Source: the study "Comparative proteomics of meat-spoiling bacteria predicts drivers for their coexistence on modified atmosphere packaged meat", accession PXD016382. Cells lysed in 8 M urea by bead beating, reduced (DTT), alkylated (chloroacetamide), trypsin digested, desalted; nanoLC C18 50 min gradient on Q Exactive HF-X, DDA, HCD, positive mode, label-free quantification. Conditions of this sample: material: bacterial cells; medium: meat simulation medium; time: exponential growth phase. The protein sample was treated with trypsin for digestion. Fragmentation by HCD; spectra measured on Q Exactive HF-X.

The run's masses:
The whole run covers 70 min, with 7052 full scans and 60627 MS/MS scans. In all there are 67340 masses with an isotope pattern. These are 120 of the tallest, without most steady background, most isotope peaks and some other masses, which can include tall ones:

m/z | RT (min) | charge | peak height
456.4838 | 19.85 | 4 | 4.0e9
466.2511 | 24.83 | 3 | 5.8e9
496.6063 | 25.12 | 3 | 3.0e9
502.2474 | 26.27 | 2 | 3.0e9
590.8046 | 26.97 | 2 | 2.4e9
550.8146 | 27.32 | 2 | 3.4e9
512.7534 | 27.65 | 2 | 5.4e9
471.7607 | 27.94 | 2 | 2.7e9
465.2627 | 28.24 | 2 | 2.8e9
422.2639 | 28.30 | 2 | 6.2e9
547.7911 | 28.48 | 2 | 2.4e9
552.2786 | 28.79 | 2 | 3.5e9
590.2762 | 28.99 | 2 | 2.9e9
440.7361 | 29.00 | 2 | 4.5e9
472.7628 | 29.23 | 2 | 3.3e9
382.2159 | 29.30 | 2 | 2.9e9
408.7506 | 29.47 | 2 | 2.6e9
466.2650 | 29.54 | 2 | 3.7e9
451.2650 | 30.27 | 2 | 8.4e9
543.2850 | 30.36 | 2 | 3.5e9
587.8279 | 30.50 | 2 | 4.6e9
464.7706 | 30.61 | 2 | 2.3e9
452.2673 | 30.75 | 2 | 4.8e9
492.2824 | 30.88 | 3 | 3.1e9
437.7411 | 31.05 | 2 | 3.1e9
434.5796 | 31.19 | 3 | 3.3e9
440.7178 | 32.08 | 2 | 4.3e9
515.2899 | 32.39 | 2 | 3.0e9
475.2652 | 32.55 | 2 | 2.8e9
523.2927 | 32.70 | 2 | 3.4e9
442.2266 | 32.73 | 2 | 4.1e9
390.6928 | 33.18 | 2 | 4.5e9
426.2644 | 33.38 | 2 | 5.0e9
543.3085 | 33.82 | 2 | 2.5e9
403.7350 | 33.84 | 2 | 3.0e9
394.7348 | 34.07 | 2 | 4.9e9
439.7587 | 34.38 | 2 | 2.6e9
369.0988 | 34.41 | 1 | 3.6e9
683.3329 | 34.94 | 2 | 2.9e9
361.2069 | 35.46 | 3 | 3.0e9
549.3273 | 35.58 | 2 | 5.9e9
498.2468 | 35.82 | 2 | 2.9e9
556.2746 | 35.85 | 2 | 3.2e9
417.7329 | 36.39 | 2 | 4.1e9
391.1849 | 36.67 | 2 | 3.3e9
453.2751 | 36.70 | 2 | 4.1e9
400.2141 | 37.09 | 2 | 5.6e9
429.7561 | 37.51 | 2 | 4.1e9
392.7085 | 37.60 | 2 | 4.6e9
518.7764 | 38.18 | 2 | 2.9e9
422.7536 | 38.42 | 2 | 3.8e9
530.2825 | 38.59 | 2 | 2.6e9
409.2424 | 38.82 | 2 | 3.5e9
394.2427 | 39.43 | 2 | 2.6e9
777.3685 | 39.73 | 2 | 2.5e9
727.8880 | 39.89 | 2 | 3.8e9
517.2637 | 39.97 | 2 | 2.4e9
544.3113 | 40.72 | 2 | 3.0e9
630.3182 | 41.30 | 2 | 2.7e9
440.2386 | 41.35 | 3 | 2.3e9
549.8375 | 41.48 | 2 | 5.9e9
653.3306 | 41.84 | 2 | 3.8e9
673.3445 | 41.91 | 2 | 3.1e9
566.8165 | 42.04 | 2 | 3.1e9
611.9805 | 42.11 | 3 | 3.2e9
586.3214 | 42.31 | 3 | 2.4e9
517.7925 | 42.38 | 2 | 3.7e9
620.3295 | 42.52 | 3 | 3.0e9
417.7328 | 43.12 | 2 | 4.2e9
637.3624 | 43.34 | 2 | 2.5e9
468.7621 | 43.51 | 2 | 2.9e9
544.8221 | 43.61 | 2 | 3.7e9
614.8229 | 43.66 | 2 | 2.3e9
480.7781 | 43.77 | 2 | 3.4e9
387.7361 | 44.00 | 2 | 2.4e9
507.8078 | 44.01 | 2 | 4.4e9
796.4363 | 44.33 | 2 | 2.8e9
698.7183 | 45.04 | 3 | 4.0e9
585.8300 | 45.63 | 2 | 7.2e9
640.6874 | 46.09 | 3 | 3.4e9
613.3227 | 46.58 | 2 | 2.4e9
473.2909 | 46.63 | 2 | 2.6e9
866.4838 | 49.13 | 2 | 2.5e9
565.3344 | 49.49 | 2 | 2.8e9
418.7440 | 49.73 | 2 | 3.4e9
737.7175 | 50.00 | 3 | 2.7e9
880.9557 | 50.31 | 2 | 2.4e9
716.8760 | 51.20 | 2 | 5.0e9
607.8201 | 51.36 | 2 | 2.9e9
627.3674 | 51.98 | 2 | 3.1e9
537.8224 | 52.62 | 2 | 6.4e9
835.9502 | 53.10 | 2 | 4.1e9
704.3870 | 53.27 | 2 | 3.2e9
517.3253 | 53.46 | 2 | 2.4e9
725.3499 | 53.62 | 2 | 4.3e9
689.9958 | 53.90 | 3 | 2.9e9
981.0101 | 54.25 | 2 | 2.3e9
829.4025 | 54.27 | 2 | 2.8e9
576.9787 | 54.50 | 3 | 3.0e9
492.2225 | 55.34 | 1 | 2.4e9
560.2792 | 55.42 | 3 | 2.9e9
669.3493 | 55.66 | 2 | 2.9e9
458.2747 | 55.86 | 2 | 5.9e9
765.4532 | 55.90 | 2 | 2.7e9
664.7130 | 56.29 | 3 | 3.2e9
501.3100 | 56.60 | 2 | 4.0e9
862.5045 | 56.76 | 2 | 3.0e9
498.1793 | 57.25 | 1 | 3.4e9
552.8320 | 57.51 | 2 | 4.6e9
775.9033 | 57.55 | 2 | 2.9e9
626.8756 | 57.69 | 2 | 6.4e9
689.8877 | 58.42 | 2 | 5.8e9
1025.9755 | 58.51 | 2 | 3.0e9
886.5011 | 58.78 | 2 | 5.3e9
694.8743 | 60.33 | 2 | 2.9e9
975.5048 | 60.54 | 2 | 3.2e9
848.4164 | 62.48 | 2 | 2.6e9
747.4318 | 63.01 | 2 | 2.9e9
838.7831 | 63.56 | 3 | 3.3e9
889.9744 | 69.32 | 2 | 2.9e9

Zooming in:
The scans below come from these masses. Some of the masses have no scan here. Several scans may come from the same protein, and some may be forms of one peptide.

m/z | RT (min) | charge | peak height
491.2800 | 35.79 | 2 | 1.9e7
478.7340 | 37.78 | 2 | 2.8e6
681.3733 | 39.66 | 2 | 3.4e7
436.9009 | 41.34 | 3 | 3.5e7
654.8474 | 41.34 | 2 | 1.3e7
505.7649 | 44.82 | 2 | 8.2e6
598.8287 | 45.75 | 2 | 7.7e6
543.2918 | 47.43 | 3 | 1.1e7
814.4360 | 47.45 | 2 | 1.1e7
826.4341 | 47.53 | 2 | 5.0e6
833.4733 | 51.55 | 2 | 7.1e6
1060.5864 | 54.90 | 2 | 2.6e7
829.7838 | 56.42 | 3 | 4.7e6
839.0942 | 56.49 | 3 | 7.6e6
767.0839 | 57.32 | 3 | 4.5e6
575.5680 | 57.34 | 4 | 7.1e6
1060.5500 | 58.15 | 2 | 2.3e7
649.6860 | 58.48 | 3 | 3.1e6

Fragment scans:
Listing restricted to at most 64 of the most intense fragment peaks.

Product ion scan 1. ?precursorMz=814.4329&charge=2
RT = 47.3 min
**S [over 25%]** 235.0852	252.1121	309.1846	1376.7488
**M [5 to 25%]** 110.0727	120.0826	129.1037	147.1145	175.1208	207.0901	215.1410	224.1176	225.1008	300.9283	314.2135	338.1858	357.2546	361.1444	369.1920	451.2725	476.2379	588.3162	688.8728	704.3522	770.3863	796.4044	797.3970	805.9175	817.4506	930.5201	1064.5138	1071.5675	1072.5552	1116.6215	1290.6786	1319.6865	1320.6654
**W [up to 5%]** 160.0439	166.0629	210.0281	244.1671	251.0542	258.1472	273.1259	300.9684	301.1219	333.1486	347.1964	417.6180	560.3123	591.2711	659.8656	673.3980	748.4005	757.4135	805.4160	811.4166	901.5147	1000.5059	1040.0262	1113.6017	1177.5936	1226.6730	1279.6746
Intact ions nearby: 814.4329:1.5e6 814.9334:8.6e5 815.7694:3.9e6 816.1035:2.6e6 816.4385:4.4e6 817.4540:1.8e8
Leading candidate: NHPYSVILLDEAEK [99%]
From: ATP-dependent Clp protease ATP-binding subunit (KII88_06655, A0AB35FZZ1)
Fragment annotation:
110.07  imm. H
129.10  y1-H2O
147.11  y1
224.12  a2
235.09  b2-NH3
252.11  b2
258.15  y2-H2O
347.20  y3
476.24  y4
560.31  int(PYSVI)
591.27  y5
673.40  int(PYSVIL)
688.87  y12^2+
704.35  y6
748.40  y13-H2O^2+
757.41  y13^2+
805.42  precursor-H2O^2+
805.92  precursor-NH3^2+
811.42  b7
817.45  y7
930.52  y8
1116.62  y10
1279.67  y11
1376.75  y12

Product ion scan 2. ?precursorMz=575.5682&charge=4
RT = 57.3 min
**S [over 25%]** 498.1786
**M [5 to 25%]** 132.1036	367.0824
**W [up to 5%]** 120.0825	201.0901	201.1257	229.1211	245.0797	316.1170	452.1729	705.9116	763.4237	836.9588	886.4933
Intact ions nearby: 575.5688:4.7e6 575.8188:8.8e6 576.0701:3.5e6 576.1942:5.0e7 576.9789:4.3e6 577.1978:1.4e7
Leading candidate: LDEAVVFDSLTKDELHQIVK [90%]
From: ATP-dependent Clp protease ATP-binding subunit (KII88_06655, A0AB35FZZ1)
Fragment annotation:
120.08  imm. F
201.13  a2
229.12  b2
705.91  y12^2+
763.42  y13^2+
836.96  y14^2+
886.49  y15^2+

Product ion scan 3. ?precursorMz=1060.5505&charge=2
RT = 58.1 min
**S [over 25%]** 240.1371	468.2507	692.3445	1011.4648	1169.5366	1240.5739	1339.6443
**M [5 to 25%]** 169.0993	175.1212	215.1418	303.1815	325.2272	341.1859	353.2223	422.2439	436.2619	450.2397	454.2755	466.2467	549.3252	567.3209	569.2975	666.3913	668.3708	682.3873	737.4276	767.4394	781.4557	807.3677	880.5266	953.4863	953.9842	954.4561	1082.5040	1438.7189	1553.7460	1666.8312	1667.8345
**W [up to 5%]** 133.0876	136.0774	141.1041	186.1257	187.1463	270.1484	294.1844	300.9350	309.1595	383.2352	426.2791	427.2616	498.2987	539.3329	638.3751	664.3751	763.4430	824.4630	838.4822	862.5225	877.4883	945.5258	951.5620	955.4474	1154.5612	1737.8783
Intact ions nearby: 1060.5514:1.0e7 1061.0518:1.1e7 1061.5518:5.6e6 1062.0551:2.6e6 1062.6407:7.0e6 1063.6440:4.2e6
Leading candidate: ITPAAIDVVASAGFDPEYGAR [99%]
From: ATP-dependent Clp protease ATP-binding subunit (KII88_06655, A0AB35FZZ1)
Fragment annotation:
136.08  imm. Y
141.10  int(PA-CO)
169.10  int(PA)
175.12  y1
187.15  a2
215.14  b2
240.14  int(PAA)
270.15  int(TPA)
294.18  b3-H2O
303.18  y3
341.19  int(TPAA)
353.22  int(PAAI)
383.24  b4
426.28  a5
427.26  int(IDVV)
436.26  b5-H2O
454.28  b5
466.25  y4
468.25  int(PAAID)
567.32  int(PAAIDV)
664.38  b7-H2O
682.39  b7
692.34  y6
763.44  b8-H2O
781.46  b8
807.37  y7
862.52  b9-H2O
880.53  b9
951.56  b10
953.49  y19^2+
953.98  y19^2+ iso1
1011.46  y9
1082.50  y10
1169.54  y11
1240.57  y12
1339.64  y13
1438.72  y14
1553.75  y15
1666.83  y16
1667.83  y16 iso1
1737.88  y17

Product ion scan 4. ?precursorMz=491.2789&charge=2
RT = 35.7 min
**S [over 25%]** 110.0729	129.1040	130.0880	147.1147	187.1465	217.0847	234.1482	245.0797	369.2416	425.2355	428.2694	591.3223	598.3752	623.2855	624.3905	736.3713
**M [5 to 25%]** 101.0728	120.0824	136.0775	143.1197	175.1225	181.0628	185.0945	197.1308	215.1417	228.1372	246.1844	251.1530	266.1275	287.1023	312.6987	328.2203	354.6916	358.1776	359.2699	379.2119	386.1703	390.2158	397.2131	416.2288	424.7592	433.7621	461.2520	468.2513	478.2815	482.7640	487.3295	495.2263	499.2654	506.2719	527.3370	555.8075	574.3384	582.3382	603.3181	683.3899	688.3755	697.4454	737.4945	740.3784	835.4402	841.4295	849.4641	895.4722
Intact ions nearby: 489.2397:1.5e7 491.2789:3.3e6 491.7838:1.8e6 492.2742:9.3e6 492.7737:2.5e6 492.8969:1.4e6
Leading candidate: DELHQIVK [99%]
From: ATP-dependent Clp protease ATP-binding subunit (KII88_06655, A0AB35FZZ1)
Fragment annotation:
101.07  imm. Q
110.07  imm. H
129.10  y1-H2O
130.09  y1-NH3
147.11  y1
217.08  a2
245.08  b2
246.18  y2
312.70  y5^2+
359.27  y3
369.24  y6^2+
379.21  int(LHQ)
424.76  y7-H2O^2+
433.76  y7^2+
478.28  int(HQIV)
482.76  precursor-NH3^2+
487.33  y4
495.23  b4
623.29  b5
624.39  y5
736.37  b6
835.44  b7

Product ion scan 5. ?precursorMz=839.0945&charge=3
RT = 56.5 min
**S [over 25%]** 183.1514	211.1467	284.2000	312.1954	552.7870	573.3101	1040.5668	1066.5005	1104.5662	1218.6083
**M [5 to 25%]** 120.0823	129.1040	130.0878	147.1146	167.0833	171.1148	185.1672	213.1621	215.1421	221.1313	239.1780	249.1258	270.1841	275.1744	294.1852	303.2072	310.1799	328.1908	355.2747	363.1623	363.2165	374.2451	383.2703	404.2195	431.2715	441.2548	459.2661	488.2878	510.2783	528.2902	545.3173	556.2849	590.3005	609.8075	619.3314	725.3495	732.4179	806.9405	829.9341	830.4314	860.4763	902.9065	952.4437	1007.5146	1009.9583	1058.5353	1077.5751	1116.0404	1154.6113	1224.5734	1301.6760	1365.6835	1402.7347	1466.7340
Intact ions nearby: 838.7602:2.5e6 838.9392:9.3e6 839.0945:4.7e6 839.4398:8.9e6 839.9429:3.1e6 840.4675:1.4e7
Leading candidate: LGLVLDVGGVDDHSFNQSAWEGAK at M+1 [90%]
From: BMP family protein (KII88_07435, A0AB35G0Q1)
Fragment annotation:
120.08  imm. F
129.10  y1-H2O
130.09  y1-NH3
147.11  y1
171.11  b2
270.18  int(GLV)
275.17  y3
284.20  b3
328.19  int(VLD)
355.27  a4
383.27  b4
404.22  y4
590.30  y5
902.91  y17^2+
952.44  y18^2+
1009.96  y19^2+
1066.50  y20^2+
1116.04  y21^2+
1224.57  y11

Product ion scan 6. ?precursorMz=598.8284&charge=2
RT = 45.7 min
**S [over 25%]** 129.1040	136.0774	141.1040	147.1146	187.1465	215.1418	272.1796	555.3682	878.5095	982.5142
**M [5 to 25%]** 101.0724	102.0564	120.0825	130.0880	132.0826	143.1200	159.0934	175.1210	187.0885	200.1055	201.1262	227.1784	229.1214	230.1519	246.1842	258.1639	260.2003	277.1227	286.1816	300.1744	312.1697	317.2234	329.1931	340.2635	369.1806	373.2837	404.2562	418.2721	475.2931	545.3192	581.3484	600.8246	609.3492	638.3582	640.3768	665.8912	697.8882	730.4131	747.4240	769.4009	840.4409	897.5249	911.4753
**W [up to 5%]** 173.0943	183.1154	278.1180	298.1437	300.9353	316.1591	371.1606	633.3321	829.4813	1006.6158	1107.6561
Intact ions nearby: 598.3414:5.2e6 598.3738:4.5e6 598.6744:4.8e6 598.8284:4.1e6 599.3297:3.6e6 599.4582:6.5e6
Leading candidate: TIAAAMYASGIK [99%]
From: BMP family protein (KII88_07435, A0AB35G0Q1)
Fragment annotation:
129.10  y1-H2O
130.09  y1-NH3
136.08  imm. Y
147.11  y1
187.15  a2
215.14  b2
260.20  y2
286.18  b3
317.22  y3
404.26  y4
475.29  y5
638.36  y6
769.40  y7
840.44  y8
911.48  y9
982.51  y10

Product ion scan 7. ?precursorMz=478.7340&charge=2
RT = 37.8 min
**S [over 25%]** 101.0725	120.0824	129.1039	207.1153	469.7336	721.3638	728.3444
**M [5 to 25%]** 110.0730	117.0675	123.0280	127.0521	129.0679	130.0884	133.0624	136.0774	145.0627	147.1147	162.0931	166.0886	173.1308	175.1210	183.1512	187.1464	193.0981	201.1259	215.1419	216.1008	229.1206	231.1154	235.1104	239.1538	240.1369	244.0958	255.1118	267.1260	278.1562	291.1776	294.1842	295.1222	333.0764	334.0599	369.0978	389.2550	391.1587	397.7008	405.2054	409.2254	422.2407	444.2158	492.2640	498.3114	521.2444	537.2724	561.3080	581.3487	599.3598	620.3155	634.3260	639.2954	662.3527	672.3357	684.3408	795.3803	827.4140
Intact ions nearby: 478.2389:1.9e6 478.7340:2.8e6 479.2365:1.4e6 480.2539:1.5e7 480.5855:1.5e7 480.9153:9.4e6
Leading candidate: GSQFDQKF [99%]
From: BMP family protein (KII88_07435, A0AB35G0Q1)
Fragment annotation:
101.07  imm. Q
117.07  a2
120.08  imm. F
127.05  b2-H2O
145.06  b2
166.09  y1
255.11  b3-H2O
294.18  y2
397.70  y6-H2O^2+
422.24  y3
469.73  precursor-H2O^2+
537.27  y4
684.34  y5
795.38  y6-NH3
Likely interfering peptide: KVGFDSFR, 2+, precursor 478.26. Ions: y1 175.12, y3 409.23, b6 634.33, y6 728.34, y7 827.41

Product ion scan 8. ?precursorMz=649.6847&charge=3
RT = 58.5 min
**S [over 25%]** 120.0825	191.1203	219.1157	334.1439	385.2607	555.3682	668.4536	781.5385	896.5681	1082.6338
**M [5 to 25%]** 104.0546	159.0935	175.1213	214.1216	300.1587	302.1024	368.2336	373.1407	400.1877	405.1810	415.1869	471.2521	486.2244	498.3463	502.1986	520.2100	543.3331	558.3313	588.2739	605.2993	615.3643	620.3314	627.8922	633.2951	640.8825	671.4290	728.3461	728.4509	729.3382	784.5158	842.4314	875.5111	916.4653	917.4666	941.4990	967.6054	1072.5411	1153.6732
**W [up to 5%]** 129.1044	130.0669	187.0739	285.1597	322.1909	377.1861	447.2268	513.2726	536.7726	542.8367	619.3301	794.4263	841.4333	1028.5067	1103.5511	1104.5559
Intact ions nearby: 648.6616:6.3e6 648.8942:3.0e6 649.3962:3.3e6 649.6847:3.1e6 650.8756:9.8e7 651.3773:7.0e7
Leading candidate: DPSRPIGAFMFLGPTGVGK [60%]
From: ATP-dependent Clp protease ATP-binding subunit (KII88_06655, A0AB35FZZ1), if the peptide is right
Fragment annotation:
104.05  imm. M
120.08  imm. F
129.10  y1-H2O
471.25  b9^2+
536.77  b10^2+
558.33  y6
794.43  b8
875.51  y9
941.50  b9
1072.54  b10
Likely interfering peptide: DRLYAPAEWLNYEFR, 3+, precursor 648.33. Ions: y1 175.12, y2 322.19, b5 619.33, y5 728.35, y6 841.43, b8 916.47

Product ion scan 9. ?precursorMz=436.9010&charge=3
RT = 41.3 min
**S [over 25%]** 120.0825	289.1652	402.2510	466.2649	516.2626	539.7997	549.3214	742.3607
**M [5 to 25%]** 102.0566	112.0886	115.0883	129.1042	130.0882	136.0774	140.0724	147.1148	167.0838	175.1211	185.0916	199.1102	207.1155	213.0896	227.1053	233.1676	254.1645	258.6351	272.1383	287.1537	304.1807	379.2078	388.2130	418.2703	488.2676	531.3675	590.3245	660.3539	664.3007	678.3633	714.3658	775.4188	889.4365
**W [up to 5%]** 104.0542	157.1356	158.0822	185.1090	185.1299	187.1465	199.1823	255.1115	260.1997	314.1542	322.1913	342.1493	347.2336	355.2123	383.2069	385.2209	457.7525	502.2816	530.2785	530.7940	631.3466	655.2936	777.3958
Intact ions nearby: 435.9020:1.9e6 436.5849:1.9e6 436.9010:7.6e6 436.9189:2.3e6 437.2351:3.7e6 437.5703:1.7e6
Leading candidate: ETFRPEFINR [99%]
From: ATP-dependent Clp protease ATP-binding subunit (KII88_06655, A0AB35FZZ1)
Fragment annotation:
102.06  a1
112.09  imm. R-NH3
120.08  imm. F
175.12  y1
199.11  int(PE-CO)
213.09  b2-H2O
227.11  int(PE)
254.16  int(RP)
258.64  b4-H2O^2+
272.14  y2-NH3
289.17  y2
304.18  int(FR)
379.21  y6-H2O^2+
383.21  int(RPE)
385.22  y3-NH3
388.21  y6^2+
402.25  y3
457.75  y7-NH3^2+
466.26  y7^2+
502.28  int(TFRP)
516.26  b4-H2O
530.28  int(FRPE)
530.79  y8-H2O^2+
539.80  y8^2+
549.32  y4
590.32  y9^2+
660.35  y5-H2O
678.36  y5
742.36  b6-H2O
775.42  y6
889.44  b7-H2O

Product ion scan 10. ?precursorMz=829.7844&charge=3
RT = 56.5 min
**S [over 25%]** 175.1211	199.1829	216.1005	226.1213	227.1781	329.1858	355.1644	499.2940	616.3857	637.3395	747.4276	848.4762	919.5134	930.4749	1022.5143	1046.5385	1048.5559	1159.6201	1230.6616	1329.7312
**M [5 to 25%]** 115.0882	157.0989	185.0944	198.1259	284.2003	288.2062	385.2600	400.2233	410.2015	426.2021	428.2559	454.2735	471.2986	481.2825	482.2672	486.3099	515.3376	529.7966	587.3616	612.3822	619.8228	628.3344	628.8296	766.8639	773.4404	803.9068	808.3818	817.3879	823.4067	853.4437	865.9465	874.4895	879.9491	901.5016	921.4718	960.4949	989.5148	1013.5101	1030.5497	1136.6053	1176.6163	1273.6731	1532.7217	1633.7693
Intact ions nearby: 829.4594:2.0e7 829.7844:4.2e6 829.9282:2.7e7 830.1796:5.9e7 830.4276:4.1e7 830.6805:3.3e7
Leading candidate: ITPAAIDVVASAGFDPEYGARPIR at M+1 [90%]
From: ATP-dependent Clp protease ATP-binding subunit (KII88_06655, A0AB35FZZ1)
Fragment annotation:
175.12  y1
284.20  a3
288.21  y2
385.26  y3
454.27  b5
529.80  y9^2+
803.91  y15^2+
853.44  y16^2+
960.49  y18^2+
1136.61  y22^2+

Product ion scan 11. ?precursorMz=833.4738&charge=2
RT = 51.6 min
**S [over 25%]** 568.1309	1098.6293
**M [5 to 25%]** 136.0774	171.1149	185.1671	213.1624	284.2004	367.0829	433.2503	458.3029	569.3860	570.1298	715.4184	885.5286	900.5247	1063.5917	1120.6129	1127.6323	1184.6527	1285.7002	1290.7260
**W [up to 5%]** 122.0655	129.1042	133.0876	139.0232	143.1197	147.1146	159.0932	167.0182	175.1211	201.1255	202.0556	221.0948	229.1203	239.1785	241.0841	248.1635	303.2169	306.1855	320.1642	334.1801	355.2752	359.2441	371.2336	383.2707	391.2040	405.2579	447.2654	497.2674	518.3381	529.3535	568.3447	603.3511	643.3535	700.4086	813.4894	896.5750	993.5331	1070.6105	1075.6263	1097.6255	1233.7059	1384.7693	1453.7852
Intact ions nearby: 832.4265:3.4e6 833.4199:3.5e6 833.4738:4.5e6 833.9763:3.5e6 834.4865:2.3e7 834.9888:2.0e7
Leading candidate: IVYGIGYSLNQPITK [99%]
From: BMP family protein (KII88_07435, A0AB35G0Q1)
Fragment annotation:
129.10  y1-H2O
136.08  imm. Y
147.11  y1
185.17  a2
213.16  b2
248.16  y2
320.16  int(VYG)
334.18  int(YGI)
391.20  int(YGIG)
405.26  a4
433.25  b4
458.30  y4
700.41  y6
813.49  y7
900.52  y8
1063.59  y9
1120.61  y10
1233.71  y11
1290.73  y12
1453.79  y13

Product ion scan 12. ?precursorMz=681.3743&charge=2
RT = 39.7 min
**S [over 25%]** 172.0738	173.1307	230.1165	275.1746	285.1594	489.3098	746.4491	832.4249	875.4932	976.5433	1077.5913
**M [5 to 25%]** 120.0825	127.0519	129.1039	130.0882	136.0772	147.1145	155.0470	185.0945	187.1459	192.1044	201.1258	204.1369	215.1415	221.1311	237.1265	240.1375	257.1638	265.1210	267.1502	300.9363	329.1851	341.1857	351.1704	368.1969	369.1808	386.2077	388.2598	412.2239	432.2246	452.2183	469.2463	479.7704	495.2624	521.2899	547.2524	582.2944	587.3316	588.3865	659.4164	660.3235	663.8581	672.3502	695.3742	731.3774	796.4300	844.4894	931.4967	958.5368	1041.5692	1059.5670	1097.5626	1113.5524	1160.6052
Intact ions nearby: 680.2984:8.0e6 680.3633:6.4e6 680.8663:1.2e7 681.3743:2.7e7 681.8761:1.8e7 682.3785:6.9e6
Leading candidate: GNITTESAVTIGAK [99%]
From: ATP-dependent Clp protease ATP-binding subunit (KII88_06655, A0AB35FZZ1)
Fragment annotation:
129.10  y1-H2O
130.09  y1-NH3
147.11  y1
155.05  b2-NH3
172.07  b2
187.15  int(IT-CO)
201.13  y2-NH3
215.14  int(IT)
257.16  a3
267.15  b3-H2O
275.17  y3
285.16  b3
329.19  int(NIT)
368.20  b4-H2O
369.18  b4-NH3
386.21  b4
388.26  y4
469.25  b5-H2O
479.77  y10-H2O^2+
489.31  y5
587.33  y12-NH3^2+
659.42  y7
746.45  y8
875.49  y9
958.54  y10-H2O
976.54  y10
1077.59  y11

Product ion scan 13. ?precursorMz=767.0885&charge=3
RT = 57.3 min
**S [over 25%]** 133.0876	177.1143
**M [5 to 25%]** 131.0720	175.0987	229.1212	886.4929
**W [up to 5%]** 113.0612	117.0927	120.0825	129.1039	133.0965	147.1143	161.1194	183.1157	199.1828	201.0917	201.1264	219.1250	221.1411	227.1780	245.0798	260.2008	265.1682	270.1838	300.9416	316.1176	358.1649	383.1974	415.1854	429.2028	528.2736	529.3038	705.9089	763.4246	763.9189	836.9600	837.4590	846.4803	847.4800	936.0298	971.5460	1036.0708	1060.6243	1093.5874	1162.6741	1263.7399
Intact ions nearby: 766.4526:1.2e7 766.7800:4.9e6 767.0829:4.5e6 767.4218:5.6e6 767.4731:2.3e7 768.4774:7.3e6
Same neutral mass as scan 2, at another charge and at about the same time. The peaks in common include that scan's b2, y12^2+, y13^2+, y14^2+ and y15^2+.
Leading candidate: LDEAVVFDSLTKDELHQIVK [90%]
From: ATP-dependent Clp protease ATP-binding subunit (KII88_06655, A0AB35FZZ1)
Fragment annotation:
120.08  imm. F
129.10  y1-H2O
147.11  y1
201.13  a2
229.12  b2
358.16  b3
429.20  b4
528.27  b5
705.91  y12^2+
763.42  y13^2+
836.96  y14^2+
837.46  y14^2+ iso1
886.49  y15^2+
936.03  y16^2+
971.55  y17^2+
1036.07  y18^2+
1093.59  y19^2+

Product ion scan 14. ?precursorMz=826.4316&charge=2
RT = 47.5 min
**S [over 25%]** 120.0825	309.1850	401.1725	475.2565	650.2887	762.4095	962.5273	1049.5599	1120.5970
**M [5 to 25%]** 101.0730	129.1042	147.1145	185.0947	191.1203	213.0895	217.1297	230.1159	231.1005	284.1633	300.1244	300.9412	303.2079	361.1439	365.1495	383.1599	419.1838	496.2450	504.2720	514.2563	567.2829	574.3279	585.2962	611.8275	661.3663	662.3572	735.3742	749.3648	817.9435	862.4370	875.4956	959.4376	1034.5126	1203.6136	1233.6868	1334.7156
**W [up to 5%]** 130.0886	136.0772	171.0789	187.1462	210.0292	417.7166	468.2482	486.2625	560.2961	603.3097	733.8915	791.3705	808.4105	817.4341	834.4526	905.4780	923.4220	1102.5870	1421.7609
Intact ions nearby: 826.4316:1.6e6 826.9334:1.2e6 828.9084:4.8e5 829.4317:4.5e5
Leading candidate: ETSTLASSITSVGDGVK [99%]
From: BMP family protein (KII88_07435, A0AB35G0Q1)
Fragment annotation:
129.10  y1-H2O
130.09  y1-NH3
147.11  y1
213.09  b2-H2O
231.10  b2
300.12  b3-H2O
303.21  y3
401.17  b4-H2O
419.18  b4
475.26  y5
514.26  b5-H2O
574.33  y6
585.30  b6-H2O
603.31  b6
661.37  y7
762.41  y8
817.43  precursor-H2O^2+
875.50  y9
962.53  y10
1049.56  y11
1102.59  y12-H2O
1120.60  y12
1233.69  y13
1421.76  y15

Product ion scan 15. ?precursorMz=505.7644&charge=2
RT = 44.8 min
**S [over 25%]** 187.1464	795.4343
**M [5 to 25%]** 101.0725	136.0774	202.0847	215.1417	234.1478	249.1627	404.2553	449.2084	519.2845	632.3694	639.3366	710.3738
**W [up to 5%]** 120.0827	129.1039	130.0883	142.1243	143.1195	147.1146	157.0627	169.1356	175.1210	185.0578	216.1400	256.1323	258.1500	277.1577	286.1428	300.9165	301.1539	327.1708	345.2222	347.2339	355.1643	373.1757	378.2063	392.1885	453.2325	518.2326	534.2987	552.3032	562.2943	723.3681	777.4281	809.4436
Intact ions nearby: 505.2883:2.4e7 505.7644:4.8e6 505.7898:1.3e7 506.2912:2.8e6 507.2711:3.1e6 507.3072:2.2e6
Leading candidate: SNVASVMFR [90%]
From: BMP family protein (KII88_07435, A0AB35G0Q1)
Fragment annotation:
120.08  imm. F
175.12  y1
185.06  b2-NH3
202.08  b2
301.15  b3
355.16  b4-NH3
453.23  y3
552.30  y4
639.34  y5
710.37  y6
809.44  y7

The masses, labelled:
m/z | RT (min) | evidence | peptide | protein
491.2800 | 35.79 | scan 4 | DELHQIVK | ATP-dependent Clp protease ATP-binding subunit (A0AB35FZZ1)
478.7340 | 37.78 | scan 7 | GSQFDQKF | BMP family protein (A0AB35G0Q1)
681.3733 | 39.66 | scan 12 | GNITTESAVTIGAK | ATP-dependent Clp protease ATP-binding subunit (A0AB35FZZ1)
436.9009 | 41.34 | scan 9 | ETFRPEFINR | ATP-dependent Clp protease ATP-binding subunit (A0AB35FZZ1)
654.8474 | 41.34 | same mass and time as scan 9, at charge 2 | ETFRPEFINR | ATP-dependent Clp protease ATP-binding subunit (A0AB35FZZ1)
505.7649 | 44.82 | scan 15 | SNVASVMFR | BMP family protein (A0AB35G0Q1)
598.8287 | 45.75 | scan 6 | TIAAAMYASGIK | BMP family protein (A0AB35G0Q1)
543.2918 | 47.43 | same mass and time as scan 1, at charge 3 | NHPYSVILLDEAEK | ATP-dependent Clp protease ATP-binding subunit (A0AB35FZZ1)
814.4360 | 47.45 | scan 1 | NHPYSVILLDEAEK | ATP-dependent Clp protease ATP-binding subunit (A0AB35FZZ1)
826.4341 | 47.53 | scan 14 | ETSTLASSITSVGDGVK | BMP family protein (A0AB35G0Q1)
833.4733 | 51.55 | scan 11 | IVYGIGYSLNQPITK | BMP family protein (A0AB35G0Q1)
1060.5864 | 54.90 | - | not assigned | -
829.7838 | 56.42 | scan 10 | ITPAAIDVVASAGFDPEYGARPIR at M+1 | ATP-dependent Clp protease ATP-binding subunit (A0AB35FZZ1)
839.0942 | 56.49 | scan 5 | LGLVLDVGGVDDHSFNQSAWEGAK at M+1 | BMP family protein (A0AB35G0Q1)
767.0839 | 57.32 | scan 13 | LDEAVVFDSLTKDELHQIVK | ATP-dependent Clp protease ATP-binding subunit (A0AB35FZZ1)
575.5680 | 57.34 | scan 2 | LDEAVVFDSLTKDELHQIVK | ATP-dependent Clp protease ATP-binding subunit (A0AB35FZZ1)
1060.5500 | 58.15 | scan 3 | ITPAAIDVVASAGFDPEYGAR | ATP-dependent Clp protease ATP-binding subunit (A0AB35FZZ1)
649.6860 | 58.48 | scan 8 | DPSRPIGAFMFLGPTGVGK (uncertain) | ATP-dependent Clp protease ATP-binding subunit (A0AB35FZZ1), if the peptide is right

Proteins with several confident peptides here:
- Scans 1, 2, 3, 4, 9, 10, 12 and 13: 7 peptides of ATP-dependent Clp protease ATP-binding subunit (KII88_06655, A0AB35FZZ1). These scans cover residues 617-630, 704-733, 752-775 and 793-806 of its 824 residues. Scan 8 may belong here too.
- Scans 5, 6, 7, 11, 14 and 15: 6 peptides of BMP family protein (KII88_07435, A0AB35G0Q1). These scans cover residues 41-64, 106-120, 141-149, 220-231, 286-302 and 364-371 of its 371 residues.